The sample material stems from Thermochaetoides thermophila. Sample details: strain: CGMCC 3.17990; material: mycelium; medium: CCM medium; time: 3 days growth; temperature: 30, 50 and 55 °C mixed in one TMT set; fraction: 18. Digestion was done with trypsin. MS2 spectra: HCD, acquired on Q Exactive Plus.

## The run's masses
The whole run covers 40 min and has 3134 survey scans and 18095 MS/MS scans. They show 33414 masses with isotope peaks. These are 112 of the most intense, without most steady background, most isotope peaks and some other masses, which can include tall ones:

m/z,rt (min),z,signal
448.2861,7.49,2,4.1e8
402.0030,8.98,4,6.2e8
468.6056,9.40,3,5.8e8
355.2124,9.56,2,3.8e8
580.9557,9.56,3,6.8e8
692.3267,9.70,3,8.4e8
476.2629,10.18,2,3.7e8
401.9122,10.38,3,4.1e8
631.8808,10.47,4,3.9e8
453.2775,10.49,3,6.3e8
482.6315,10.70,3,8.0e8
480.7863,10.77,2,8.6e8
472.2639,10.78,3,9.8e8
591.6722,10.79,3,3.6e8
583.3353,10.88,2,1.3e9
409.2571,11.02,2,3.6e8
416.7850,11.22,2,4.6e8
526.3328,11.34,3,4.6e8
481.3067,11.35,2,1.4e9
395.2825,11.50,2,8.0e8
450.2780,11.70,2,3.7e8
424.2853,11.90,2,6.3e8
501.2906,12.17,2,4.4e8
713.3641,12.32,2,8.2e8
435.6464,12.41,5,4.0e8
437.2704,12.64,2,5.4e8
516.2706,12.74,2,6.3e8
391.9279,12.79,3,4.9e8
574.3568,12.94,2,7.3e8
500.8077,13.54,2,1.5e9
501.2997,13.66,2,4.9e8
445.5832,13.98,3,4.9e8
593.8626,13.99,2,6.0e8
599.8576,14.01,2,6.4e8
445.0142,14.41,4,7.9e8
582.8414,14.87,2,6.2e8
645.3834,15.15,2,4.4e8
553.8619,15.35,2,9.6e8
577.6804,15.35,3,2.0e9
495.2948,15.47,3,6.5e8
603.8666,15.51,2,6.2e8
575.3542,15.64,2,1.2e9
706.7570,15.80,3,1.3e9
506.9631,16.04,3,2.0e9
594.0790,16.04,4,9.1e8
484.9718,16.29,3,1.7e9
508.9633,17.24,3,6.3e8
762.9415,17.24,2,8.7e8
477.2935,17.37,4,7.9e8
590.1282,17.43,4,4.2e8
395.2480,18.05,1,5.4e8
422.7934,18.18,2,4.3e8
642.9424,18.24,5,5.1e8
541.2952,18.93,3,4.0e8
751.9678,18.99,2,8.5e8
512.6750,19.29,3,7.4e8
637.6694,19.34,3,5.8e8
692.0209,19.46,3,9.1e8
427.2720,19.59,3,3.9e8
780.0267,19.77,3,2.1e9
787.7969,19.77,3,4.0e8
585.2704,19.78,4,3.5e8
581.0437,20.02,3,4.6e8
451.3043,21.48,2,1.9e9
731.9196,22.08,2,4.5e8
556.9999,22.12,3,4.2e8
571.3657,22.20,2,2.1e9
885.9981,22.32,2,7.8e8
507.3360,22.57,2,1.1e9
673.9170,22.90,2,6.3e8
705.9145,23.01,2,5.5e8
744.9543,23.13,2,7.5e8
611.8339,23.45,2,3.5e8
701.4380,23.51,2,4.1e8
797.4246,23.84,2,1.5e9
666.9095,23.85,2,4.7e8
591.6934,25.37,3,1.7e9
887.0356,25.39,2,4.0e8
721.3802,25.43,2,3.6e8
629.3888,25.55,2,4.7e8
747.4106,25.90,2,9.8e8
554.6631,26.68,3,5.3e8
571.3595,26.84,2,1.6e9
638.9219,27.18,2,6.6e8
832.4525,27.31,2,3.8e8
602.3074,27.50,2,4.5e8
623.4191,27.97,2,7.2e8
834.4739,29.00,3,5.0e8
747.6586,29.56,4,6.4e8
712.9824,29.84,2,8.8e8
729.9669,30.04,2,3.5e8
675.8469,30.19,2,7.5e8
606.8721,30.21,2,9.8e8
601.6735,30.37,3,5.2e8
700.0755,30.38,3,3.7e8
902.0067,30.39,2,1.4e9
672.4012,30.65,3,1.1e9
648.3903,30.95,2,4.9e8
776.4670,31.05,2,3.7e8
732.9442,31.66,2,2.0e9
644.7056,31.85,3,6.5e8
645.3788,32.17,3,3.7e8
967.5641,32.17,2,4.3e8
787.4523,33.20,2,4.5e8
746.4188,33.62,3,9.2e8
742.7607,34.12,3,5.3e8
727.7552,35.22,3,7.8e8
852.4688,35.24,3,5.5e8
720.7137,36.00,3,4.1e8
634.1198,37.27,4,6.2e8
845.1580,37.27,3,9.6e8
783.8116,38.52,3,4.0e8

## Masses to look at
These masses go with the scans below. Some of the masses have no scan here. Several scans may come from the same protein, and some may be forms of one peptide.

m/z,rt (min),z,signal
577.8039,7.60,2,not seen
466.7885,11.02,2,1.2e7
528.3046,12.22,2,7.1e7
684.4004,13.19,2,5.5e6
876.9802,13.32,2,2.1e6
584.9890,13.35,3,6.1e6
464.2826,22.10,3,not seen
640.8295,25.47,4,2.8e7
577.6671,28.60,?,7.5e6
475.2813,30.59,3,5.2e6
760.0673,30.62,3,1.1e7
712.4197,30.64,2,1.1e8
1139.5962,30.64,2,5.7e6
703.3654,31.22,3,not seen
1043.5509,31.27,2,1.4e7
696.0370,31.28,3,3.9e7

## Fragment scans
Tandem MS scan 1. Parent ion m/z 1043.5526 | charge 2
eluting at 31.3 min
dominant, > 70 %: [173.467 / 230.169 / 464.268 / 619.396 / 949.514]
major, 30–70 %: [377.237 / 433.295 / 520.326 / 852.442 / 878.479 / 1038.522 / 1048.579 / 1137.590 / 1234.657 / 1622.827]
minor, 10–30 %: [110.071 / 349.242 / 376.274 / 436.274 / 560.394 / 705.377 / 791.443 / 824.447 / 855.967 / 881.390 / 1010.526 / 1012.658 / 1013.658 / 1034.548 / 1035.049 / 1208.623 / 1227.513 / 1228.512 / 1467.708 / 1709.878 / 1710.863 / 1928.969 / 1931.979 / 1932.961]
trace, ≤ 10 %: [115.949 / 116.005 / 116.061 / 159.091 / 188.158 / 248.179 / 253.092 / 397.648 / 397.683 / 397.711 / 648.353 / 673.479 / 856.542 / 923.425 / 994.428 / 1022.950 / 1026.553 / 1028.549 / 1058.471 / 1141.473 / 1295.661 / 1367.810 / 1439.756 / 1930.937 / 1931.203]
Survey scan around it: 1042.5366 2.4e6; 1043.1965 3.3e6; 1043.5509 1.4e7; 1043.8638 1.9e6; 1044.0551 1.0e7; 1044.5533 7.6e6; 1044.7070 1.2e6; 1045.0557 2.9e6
Peaks accounted for: {"y1 +K[+229.1629]": 376.274, "y2 +G": 433.295, "y3 +S": 520.326, "y4 +V": 619.396, "y6 +GD": 791.443, "y7 +S": 878.479, "y8 +A": 949.514, "y9 +V": 1048.579, "y10 +W": 1234.657, "y14": 1622.827, "y15 +S": 1709.878, "b1 +[+229.1629]-F": 377.237, "b2 +S": 464.268, "b4 +PS": 648.353, "b5 +G": 705.377, "b6 +F": 852.442, "b7 +W": 1038.522, "b8 +V": 1137.590, "b9 +A": 1208.623, "b10 +S": 1295.661, "b12 +GD": 1467.708, "a1": 349.242, "a2": 436.274, "a6": 824.447, "a7": 1010.526, "precursor-H2O^2": 1034.548, "precursor-NH3^2": 1035.049, "Imm-W": 159.091, "whole tag": 230.169}
Interpretation: [+229.1629]-FSPSGFWVASGDVSGK[+229.1629]
Est. probability: 0.99

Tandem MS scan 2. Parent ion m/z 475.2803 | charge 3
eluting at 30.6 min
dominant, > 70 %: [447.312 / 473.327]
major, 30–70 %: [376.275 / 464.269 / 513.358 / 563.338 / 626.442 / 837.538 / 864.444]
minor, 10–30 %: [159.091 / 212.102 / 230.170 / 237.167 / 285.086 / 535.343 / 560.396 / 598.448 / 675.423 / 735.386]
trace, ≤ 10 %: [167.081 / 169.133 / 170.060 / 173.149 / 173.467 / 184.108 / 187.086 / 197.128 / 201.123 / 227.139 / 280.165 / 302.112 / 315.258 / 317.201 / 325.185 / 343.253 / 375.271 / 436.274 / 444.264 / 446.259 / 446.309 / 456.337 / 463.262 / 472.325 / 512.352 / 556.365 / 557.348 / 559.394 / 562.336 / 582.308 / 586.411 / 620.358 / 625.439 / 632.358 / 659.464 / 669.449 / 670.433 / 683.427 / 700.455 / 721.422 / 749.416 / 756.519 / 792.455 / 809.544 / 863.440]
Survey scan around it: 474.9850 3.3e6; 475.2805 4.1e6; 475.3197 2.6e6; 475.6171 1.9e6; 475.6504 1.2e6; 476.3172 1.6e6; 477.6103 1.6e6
Peaks accounted for: {"y1 +K[+229.1629]": 376.275, "y2 +A": 447.312, "y3 +I": 560.396, "y4 +D": 675.423, "b1 +[+229.1629]-S": 317.201, "b2 +F": 464.269, "b3 +V": 563.338, "b4 +W": 749.416, "b5 +D": 864.444, "b2-H2O": 446.259, "a2": 436.274, "a3": 535.343, "a4": 721.422, "internal WD": 302.112, "Imm-W": 159.091, "whole tag": 230.170}
Interpretation: [+229.1629]-SFVWDIAK[+229.1629]
Est. probability: 0.99
Likely interfering peptide: [+229.1629]-ILGLPNLPK[+229.1629], 3+, precursor 474.99. Ions: b2 456.337, y2 473.327, b3 513.358, y3 586.411, b4 626.442, y4 700.455, b6 837.538

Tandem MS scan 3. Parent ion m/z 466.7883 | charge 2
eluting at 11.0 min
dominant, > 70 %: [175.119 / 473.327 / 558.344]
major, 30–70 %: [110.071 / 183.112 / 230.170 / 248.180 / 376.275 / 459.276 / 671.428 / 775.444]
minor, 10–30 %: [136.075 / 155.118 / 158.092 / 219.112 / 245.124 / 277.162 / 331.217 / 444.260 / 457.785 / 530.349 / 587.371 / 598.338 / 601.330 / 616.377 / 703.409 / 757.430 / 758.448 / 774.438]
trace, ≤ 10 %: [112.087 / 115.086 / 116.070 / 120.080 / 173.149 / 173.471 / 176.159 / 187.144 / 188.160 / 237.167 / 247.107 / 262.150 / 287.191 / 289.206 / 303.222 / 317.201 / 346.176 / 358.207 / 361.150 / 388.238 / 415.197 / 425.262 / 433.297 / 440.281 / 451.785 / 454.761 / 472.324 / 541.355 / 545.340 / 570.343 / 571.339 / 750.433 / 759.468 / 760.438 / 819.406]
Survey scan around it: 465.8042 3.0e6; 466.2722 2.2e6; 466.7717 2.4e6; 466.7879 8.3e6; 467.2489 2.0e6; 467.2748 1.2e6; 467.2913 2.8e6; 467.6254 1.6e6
Peaks accounted for: {"y1 +R": 175.119, "y2 +S": 262.150, "y5 +AVI": 545.340, "y6 +A": 616.377, "b1 +[+229.1629]-S": 317.201, "b2 +A": 388.238, "b3 +A": 459.276, "b4 +V": 558.344, "b5 +I": 671.428, "y1-NH3": 158.092, "y2-NH3": 245.124, "y3-NH3": 358.207, "a1": 289.206, "a4": 530.349, "precursor-H2O^2": 457.785, "Imm-R-NH3": 112.087, "whole tag": 230.170}
Interpretation: [+229.1629]-SAAVISR
Est. probability: 0.75
Other contenders: [+229.1629]-SAAVLSR (prob. 0.25)

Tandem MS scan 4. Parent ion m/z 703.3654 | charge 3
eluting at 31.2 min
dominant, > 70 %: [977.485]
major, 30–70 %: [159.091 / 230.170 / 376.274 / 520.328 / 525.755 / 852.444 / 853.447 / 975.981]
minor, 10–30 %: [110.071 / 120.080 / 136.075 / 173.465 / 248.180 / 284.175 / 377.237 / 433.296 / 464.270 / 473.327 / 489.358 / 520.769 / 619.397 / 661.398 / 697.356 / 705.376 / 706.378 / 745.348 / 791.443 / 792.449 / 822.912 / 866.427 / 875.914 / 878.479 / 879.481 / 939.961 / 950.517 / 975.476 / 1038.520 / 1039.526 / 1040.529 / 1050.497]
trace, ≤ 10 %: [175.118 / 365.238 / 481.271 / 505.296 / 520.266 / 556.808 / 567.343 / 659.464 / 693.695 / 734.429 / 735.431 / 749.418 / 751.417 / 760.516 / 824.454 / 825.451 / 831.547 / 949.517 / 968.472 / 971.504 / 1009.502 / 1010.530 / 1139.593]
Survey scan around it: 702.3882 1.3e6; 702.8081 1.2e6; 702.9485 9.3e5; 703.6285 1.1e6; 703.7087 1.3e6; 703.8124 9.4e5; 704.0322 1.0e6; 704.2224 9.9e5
Peaks accounted for: none made
Interpretation: unassigned

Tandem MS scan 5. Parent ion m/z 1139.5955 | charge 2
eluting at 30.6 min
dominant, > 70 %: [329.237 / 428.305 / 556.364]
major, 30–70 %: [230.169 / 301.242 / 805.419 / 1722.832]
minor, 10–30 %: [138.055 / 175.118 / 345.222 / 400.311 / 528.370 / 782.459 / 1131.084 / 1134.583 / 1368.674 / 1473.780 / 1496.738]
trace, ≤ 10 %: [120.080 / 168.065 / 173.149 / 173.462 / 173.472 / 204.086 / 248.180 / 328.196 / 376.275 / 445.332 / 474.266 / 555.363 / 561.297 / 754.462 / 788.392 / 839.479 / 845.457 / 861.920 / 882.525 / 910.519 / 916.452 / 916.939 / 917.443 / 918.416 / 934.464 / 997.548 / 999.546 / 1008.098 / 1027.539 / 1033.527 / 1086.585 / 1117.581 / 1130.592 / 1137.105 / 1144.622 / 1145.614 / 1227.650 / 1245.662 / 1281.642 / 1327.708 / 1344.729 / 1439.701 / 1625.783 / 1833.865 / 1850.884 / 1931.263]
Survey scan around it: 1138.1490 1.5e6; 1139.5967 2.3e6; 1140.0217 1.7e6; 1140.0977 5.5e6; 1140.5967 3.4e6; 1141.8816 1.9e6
Peaks accounted for: {"y1 +R": 175.118, "y3 +LG": 345.222, "y4 +E": 474.266, "y5 +S": 561.297, "y7 +PF": 805.419, "y8 +E": 934.464, "y9 +V": 1033.527, "y10 +T": 1134.583, "y11 +F": 1281.642, "y12 +S": 1368.674, "y13 +A": 1439.701, "y14 +G": 1496.738, "y15 +E": 1625.783, "y16 +P": 1722.832, "y16^2": 861.920, "y17 +Q": 1850.884, "b1 +[+229.1629]-V": 329.237, "b2 +V": 428.305, "b3 +Q": 556.364, "b5 +PE": 782.459, "b6 +G": 839.479, "b7 +A": 910.519, "b8 +S": 997.548, "b9 +F": 1144.622, "b10 +T": 1245.662, "b11 +V": 1344.729, "b12 +E": 1473.780, "y3-NH3": 328.196, "y7-NH3": 788.392, "y8-H2O": 916.452, "y17-NH3": 1833.865, "y17-H2O^2": 916.939, "b10-H2O": 1227.650, "b11-NH3": 1327.708, "a1": 301.242, "a2": 400.311, "a3": 528.370, "a5": 754.462, "a7": 882.525, "precursor-H2O^2": 1130.592, "precursor-NH3^2": 1131.084, "Imm-F": 120.080, "whole tag": 230.169, "y17-H2O^2 isotope": 917.443}
Interpretation: [+229.1629]-VVQPEGASFTVEPFSELGR
Est. probability: 0.99

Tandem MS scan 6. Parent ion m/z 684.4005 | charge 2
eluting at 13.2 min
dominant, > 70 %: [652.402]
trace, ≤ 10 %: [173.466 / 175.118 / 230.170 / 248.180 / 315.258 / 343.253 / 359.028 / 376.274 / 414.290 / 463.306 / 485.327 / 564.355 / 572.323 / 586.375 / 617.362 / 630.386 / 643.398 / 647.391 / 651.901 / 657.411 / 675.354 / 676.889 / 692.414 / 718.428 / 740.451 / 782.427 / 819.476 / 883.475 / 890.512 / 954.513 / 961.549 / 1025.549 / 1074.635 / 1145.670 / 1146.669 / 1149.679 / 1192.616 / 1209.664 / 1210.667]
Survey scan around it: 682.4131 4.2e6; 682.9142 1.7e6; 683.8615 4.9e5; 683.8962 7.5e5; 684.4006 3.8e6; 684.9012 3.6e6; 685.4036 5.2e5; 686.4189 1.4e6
Peaks accounted for: {"y1 +K[+229.1629]": 376.274, "y2 +S": 463.306, "y3 +T": 564.355, "y5 +AM[+15.9949]": 782.427, "y6 +T": 883.475, "y7 +A": 954.513, "y8 +A": 1025.549, "b1 +[+229.1629]-L": 343.253, "b2 +A": 414.290, "b3 +A": 485.327, "b4 +T": 586.375, "b5 +A": 657.411, "y4-CH4SO": 647.391, "y5-CH4SO": 718.428, "y6-CH4SO": 819.476, "y7-CH4SO": 890.512, "y8-CH4SO": 961.549, "b6-CH4SO": 740.451, "a1": 315.258, "precursor-CH4SO^2": 652.402, "whole tag": 230.170}
Interpretation: [+229.1629]-LAATAM[+15.9949]TSK[+229.1629]
Est. probability: 0.99

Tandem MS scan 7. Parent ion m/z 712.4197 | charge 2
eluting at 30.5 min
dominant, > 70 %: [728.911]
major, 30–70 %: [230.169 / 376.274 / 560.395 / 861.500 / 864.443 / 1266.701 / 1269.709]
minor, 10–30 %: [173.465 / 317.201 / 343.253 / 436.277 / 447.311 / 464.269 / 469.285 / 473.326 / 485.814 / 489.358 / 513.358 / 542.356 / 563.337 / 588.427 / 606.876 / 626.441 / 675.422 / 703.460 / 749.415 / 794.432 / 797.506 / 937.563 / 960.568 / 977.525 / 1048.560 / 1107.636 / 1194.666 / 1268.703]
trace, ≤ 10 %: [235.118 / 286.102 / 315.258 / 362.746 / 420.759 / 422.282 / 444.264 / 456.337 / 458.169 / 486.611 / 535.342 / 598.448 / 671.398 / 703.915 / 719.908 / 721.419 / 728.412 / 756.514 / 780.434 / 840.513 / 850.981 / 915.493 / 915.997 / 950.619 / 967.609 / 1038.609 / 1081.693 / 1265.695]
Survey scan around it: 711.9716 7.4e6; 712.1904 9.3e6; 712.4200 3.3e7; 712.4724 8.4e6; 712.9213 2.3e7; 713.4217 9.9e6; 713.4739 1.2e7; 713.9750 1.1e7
The same neutral mass as scan 2, in a different charge state and at about the same time. Shared peaks include scan 2's b2, b3, b4, b5, y1, y2, y3 and y4.
Peaks accounted for: {"y1 +K[+229.1629]": 376.274, "y2 +A": 447.311, "y3 +I": 560.395, "y4 +D": 675.422, "y5 +W": 861.500, "y6 +V": 960.568, "y7 +F": 1107.636, "b1 +[+229.1629]-S": 317.201, "b2 +F": 464.269, "b3 +V": 563.337, "b4 +W": 749.415, "b5 +D": 864.443, "b6 +I": 977.525, "b7 +A": 1048.560, "a2": 436.277, "a3": 535.342, "a4": 721.419, "whole tag": 230.169}
Interpretation: [+229.1629]-SFVWDIAK[+229.1629]
Est. probability: 0.99

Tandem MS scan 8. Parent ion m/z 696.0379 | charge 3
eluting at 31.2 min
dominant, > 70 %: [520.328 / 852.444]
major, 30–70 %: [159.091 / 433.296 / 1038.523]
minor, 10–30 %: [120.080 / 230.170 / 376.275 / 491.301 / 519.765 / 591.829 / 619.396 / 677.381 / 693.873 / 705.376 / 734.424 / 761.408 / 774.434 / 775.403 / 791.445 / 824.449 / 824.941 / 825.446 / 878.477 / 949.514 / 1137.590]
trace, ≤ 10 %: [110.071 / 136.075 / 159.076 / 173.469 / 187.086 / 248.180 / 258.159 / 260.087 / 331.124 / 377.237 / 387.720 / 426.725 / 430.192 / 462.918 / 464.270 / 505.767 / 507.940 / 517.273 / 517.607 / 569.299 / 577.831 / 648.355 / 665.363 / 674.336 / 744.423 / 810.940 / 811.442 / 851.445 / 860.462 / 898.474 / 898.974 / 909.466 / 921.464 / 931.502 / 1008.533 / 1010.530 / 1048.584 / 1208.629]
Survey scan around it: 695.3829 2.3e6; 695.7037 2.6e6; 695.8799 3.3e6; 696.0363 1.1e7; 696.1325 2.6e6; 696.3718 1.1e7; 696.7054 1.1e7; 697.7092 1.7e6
The same neutral mass as scan 1, in a different charge state and at about the same time. The peaks in common include that scan's y1, y2, y3, y4, y6, y7, y8 and y9.
Peaks accounted for: {"y1 +K[+229.1629]": 376.275, "y2 +G": 433.296, "y3 +S": 520.328, "y4 +V": 619.396, "y5 +D": 734.424, "y6 +G": 791.445, "y7 +S": 878.477, "y8 +A": 949.514, "y9 +V": 1048.584, "b1 +[+229.1629]-F": 377.237, "b2 +S": 464.270, "b4 +PS": 648.355, "b5 +G": 705.376, "b6 +F": 852.444, "b7 +W": 1038.523, "b8 +V": 1137.590, "b9 +A": 1208.629, "y7-H2O": 860.462, "y8-H2O": 931.502, "a5": 677.381, "a6": 824.449, "a7": 1010.530, "internal AS": 159.076, "internal SGD": 260.087, "internal ASGD": 331.124, "Imm-F": 120.080, "Imm-W": 159.091, "whole tag": 230.170, "a6 isotope": 825.446}
Interpretation: [+229.1629]-FSPSGFWVASGDVSGK[+229.1629]
Est. probability: 0.99

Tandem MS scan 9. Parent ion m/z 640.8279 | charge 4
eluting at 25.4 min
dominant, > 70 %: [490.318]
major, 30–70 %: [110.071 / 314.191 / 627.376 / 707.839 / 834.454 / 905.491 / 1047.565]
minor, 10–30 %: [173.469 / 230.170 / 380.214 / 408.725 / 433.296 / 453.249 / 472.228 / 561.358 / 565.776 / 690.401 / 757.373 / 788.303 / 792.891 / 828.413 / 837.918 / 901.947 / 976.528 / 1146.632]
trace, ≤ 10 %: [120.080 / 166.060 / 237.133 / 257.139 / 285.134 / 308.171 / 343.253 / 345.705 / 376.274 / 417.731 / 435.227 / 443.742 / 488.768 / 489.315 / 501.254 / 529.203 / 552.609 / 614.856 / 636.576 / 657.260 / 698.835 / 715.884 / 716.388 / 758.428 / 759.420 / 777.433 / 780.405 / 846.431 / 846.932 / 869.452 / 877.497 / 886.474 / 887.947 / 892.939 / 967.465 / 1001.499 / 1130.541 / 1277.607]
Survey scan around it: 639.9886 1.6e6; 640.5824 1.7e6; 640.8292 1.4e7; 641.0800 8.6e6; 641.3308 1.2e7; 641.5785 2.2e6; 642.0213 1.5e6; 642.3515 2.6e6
Peaks accounted for: {"y1 +K[+229.1629]": 376.274, "y2 +G": 433.296, "y4 +HG": 627.376, "y4^2": 314.191, "y6 +QM": 886.474, "y6^2": 443.742, "y7 +D": 1001.499, "y7^2": 501.254, "y8 +E": 1130.541, "y8^2": 565.776, "y9 +F": 1277.607, "y10^2 +H": 707.839, "y10^3": 472.228, "y11^2 +V": 757.373, "y12^2 +A": 792.891, "y13^2 +A": 828.413, "y13^3": 552.609, "b1 +[+229.1629]-L": 343.253, "b2 +F": 490.318, "b3 +A": 561.358, "b4 +E": 690.401, "b5 +S": 777.433, "b6 +G": 834.454, "b7 +A": 905.491, "b8 +A": 976.528, "b9 +A": 1047.565, "b10 +V": 1146.632, "b12^2 +HF": 715.884, "b13^2 +E": 780.405, "b14^2 +D": 837.918, "b15^2 +Q": 901.947, "b16^2 +M": 967.465, "y6-NH3": 869.452, "y6-NH3^2": 435.227, "y10-H2O^2": 698.835, "b5-H2O": 759.420, "b15-H2O^2": 892.939, "a7": 877.497, "precursor-NH3^4": 636.576, "internal VH": 237.133, "internal HF-CO": 257.139, "internal HF": 285.134, "internal AVH": 308.171, "internal HFED": 529.203, "Imm-H": 110.071, "Imm-F": 120.080, "whole tag": 230.170, "b12^2 isotope": 716.388}
Interpretation: [+229.1629]-LFAESGAAAVHFEDQMHGGK[+229.1629]
Est. probability: 0.99

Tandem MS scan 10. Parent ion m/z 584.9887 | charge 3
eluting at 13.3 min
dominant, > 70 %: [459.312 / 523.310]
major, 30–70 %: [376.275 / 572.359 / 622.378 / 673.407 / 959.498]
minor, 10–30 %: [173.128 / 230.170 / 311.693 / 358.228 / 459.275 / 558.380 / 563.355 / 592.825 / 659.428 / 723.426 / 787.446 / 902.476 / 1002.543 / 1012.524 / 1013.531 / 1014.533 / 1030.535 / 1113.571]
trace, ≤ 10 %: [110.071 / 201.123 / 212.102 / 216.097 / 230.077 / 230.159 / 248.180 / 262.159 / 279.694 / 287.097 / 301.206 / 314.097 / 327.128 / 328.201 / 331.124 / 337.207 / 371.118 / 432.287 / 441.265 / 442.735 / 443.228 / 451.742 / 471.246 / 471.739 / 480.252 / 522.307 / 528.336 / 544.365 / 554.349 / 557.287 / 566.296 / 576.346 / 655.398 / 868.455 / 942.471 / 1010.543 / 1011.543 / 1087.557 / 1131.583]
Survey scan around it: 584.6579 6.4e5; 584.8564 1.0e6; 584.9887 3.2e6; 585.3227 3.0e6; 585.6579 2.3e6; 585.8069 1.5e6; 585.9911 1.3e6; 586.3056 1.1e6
Peaks accounted for: {"y1 +K[+229.1629]": 376.275, "y2 +M[+15.9949]": 523.310, "y2^2": 262.159, "y3 +V": 622.378, "y3^2": 311.693, "y4 +T": 723.426, "b1 +[+229.1629]-Q": 358.228, "b2 +T": 459.275, "b3 +I": 572.359, "b4 +T": 673.407, "b5 +N": 787.446, "b6 +D": 902.476, "b7 +G": 959.498, "b8 +A": 1030.535, "b9 +T": 1131.583, "y2-CH4SO": 459.312, "y2-CH4SO^2": 230.159, "y3-CH4SO": 558.380, "y3-CH4SO^2": 279.694, "y4-CH4SO": 659.428, "b2-H2O": 441.265, "b3-H2O": 554.349, "b4-H2O": 655.398, "b7-NH3": 942.471, "b8-H2O": 1012.524, "b9-H2O": 1113.571, "a3": 544.365, "a8": 1002.543, "internal TV-CO": 173.128, "internal TV": 201.123, "internal TN": 216.097, "internal ND": 230.077, "internal NDG": 287.097, "internal TND": 331.124, "whole tag": 230.170, "b8-H2O isotope": 1013.531, "b8-H2O 2nd isotope": 1014.533}
Interpretation: [+229.1629]-QTITNDGATVM[+15.9949]K[+229.1629]
Est. probability: 0.99

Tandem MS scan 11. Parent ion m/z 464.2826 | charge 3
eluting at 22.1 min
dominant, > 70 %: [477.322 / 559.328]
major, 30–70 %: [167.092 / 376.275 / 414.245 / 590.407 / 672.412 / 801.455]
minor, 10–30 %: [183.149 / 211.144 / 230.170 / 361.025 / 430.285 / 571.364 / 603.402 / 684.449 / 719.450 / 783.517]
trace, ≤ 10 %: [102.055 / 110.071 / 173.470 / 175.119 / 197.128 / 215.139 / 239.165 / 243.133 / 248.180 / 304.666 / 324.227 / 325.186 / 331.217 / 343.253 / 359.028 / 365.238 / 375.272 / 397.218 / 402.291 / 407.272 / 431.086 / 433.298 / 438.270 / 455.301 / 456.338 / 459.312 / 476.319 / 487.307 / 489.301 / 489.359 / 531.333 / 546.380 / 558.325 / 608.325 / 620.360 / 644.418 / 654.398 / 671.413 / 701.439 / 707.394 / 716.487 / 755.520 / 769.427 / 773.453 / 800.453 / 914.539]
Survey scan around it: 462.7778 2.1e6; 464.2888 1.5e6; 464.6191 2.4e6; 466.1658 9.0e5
Peaks accounted for: {"y1 +R": 175.119, "y4 +PAA": 414.245, "y5 +H[+57.0215]": 608.325, "y5^2": 304.666, "y6 +V": 707.394, "b1 +[+229.1629]-L": 343.253, "b2 +L": 456.338, "b3 +D": 571.364, "b4 +I": 684.449, "b5 +V": 783.517, "b6^2 +H[+57.0215]": 489.301, "y4-NH3": 397.218, "a5": 755.520, "Imm-H": 110.071, "whole tag": 230.170}
Interpretation: [+229.1629]-LLDIVH[+57.0215]PAAR
Est. probability: 0.90

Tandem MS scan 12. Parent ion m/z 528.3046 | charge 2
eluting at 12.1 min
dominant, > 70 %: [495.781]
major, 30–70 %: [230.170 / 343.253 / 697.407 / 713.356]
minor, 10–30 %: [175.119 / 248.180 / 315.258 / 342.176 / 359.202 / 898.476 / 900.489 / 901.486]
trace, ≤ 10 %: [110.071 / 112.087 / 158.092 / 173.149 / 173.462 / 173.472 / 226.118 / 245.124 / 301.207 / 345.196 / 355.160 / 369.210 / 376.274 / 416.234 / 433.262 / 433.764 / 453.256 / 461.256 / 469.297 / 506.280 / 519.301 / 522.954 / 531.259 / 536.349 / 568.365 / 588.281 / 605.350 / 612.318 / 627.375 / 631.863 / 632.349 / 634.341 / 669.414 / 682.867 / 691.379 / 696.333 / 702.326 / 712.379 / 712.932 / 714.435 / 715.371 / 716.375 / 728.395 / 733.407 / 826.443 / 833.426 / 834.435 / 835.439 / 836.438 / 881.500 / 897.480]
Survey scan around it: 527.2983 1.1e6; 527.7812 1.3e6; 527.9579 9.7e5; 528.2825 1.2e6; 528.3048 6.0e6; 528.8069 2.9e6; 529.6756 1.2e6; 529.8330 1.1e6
Peaks accounted for: {"y1 +R": 175.119, "y3 +PS": 359.202, "y6 +PQE": 713.356, "b1 +[+229.1629]-L": 343.253, "b3 +PQ": 568.365, "b4 +E": 697.407, "y1-NH3": 158.092, "y2-NH3": 245.124, "y3-NH3": 342.176, "y6-NH3": 696.333, "a1": 315.258, "a4": 669.414, "precursor-H2O^2": 519.301, "internal PQE": 355.160, "Imm-R-NH3": 112.087, "whole tag": 230.170}
Interpretation: [+229.1629]-LPQEPSR
Est. probability: 0.80
Other contenders: anything else (prob. 0.20)

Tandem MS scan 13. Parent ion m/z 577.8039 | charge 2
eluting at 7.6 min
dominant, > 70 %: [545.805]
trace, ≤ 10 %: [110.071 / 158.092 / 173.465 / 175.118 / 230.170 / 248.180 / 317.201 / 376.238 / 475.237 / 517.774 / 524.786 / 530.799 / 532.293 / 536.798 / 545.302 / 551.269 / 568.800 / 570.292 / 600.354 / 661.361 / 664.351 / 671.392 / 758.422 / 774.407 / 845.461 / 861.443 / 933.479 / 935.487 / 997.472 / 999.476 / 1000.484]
Peaks accounted for: {"y1 +R": 175.118, "b1 +[+229.1629]-S": 317.201, "b3 +SM[+15.9949]": 551.269, "b4 +I": 664.351, "y1-NH3": 158.092, "y8-CH4SO": 774.407, "b4-CH4SO": 600.354, "b5-CH4SO": 671.392, "b6-CH4SO": 758.422, "b7-CH4SO": 845.461, "a2": 376.238, "precursor-CH4SO^2": 545.805, "precursor-H2O^2": 568.800, "whole tag": 230.170}
Interpretation: [+229.1629]-SSM[+15.9949]IASSAR
Est. probability: 0.90

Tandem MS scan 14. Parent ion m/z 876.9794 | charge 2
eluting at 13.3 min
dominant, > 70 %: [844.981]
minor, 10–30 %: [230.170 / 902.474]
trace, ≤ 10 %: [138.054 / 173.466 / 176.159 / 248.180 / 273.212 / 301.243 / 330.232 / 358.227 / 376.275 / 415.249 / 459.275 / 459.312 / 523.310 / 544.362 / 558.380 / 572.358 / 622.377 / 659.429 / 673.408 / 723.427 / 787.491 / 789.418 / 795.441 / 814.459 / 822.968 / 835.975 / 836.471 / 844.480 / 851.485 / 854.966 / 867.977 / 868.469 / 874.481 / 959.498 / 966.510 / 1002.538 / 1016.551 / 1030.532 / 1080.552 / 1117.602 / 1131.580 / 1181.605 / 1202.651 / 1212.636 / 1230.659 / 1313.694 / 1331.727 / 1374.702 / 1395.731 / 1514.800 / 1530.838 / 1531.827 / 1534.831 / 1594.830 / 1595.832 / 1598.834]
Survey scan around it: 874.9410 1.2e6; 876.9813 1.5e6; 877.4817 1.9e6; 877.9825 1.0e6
The same neutral mass as scan 10, at another charge and at about the same time. The peaks in common include scan 10's b6, b7, b8, b9, y1, y2, y3 and y4.
Peaks accounted for: {"y1 +K[+229.1629]": 376.275, "y2 +M[+15.9949]": 523.310, "y3 +V": 622.377, "y4 +T": 723.427, "y6 +GA": 851.485, "y7 +D": 966.510, "y8 +N": 1080.552, "y9 +T": 1181.605, "y11 +TI": 1395.731, "b1 +[+229.1629]-Q": 358.227, "b2 +T": 459.275, "b3 +I": 572.358, "b4 +T": 673.408, "b6 +ND": 902.474, "b7 +G": 959.498, "b8 +A": 1030.532, "b9 +T": 1131.580, "b10 +V": 1230.659, "y2-CH4SO": 459.312, "y3-CH4SO": 558.380, "y4-CH4SO": 659.429, "y6-CH4SO": 787.491, "y8-CH4SO": 1016.551, "y9-CH4SO": 1117.602, "y11-CH4SO": 1331.727, "b10-H2O": 1212.636, "b11-CH4SO": 1313.694, "a1": 330.232, "a3": 544.362, "a6": 874.481, "a8": 1002.538, "a10": 1202.651, "precursor-CH4SO^2": 844.981, "precursor-H2O^2": 867.977, "precursor-NH3^2": 868.469, "whole tag": 230.170}
Interpretation: [+229.1629]-QTITNDGATVM[+15.9949]K[+229.1629]
Est. probability: 0.99

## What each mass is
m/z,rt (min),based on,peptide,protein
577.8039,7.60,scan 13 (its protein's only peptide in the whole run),[+229.1629]-SSM[+15.9949]IASSAR,Coronin (G0SFI7) (rests on one peptide)
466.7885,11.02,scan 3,[+229.1629]-SAAVISR (I or L uncertain),T-complex protein 1 subunit eta (G0S2X8)
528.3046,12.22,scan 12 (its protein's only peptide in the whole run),[+229.1629]-LPQEPSR (uncertain),"Eukaryotic translation initiation factor 3 subunit H (G0S4M8), if the peptide is right (rests on one peptide)"
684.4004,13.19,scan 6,[+229.1629]-LAATAM[+15.9949]TSK[+229.1629],T-complex protein 1 subunit eta (G0S2X8)
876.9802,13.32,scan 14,[+229.1629]-QTITNDGATVM[+15.9949]K[+229.1629],T-complex protein 1 subunit eta (G0S2X8)
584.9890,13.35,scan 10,[+229.1629]-QTITNDGATVM[+15.9949]K[+229.1629],T-complex protein 1 subunit eta (G0S2X8)
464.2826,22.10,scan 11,[+229.1629]-LLDIVH[+57.0215]PAAR,T-complex protein 1 subunit eta (G0S2X8)
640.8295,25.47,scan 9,[+229.1629]-LFAESGAAAVHFEDQMHGGK[+229.1629],Isocitrate lyase (G0S0P9)
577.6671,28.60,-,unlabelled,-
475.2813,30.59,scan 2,[+229.1629]-SFVWDIAK[+229.1629],Isocitrate lyase (G0S0P9)
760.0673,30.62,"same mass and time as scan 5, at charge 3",[+229.1629]-VVQPEGASFTVEPFSELGR,Amine oxidase (G0S2D0)
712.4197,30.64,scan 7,[+229.1629]-SFVWDIAK[+229.1629],Isocitrate lyase (G0S0P9)
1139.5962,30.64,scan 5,[+229.1629]-VVQPEGASFTVEPFSELGR,Amine oxidase (G0S2D0)
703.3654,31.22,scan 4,unlabelled,-
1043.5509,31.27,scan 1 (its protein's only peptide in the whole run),[+229.1629]-FSPSGFWVASGDVSGK[+229.1629],Putative actin cortical patch component protein (G0S9J1) (rests on one peptide)
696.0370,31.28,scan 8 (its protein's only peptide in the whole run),[+229.1629]-FSPSGFWVASGDVSGK[+229.1629],Putative actin cortical patch component protein (G0S9J1) (rests on one peptide)

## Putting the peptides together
- Scans 2, 7 and 9: 2 peptides of Isocitrate lyase (CTHT_0010800, G0S0P9, Chaetomium thermophilum). These scans cover residues 211-230 and 470-477 of its 566 residues.
- Scans 3, 6, 10, 11 and 14: 4 peptides of T-complex protein 1 subunit eta (CTHT_0018870, G0S2X8, Chaetomium thermophilum). These scans cover residues 11-17, 81-102 and 180-188 of its 575 residues.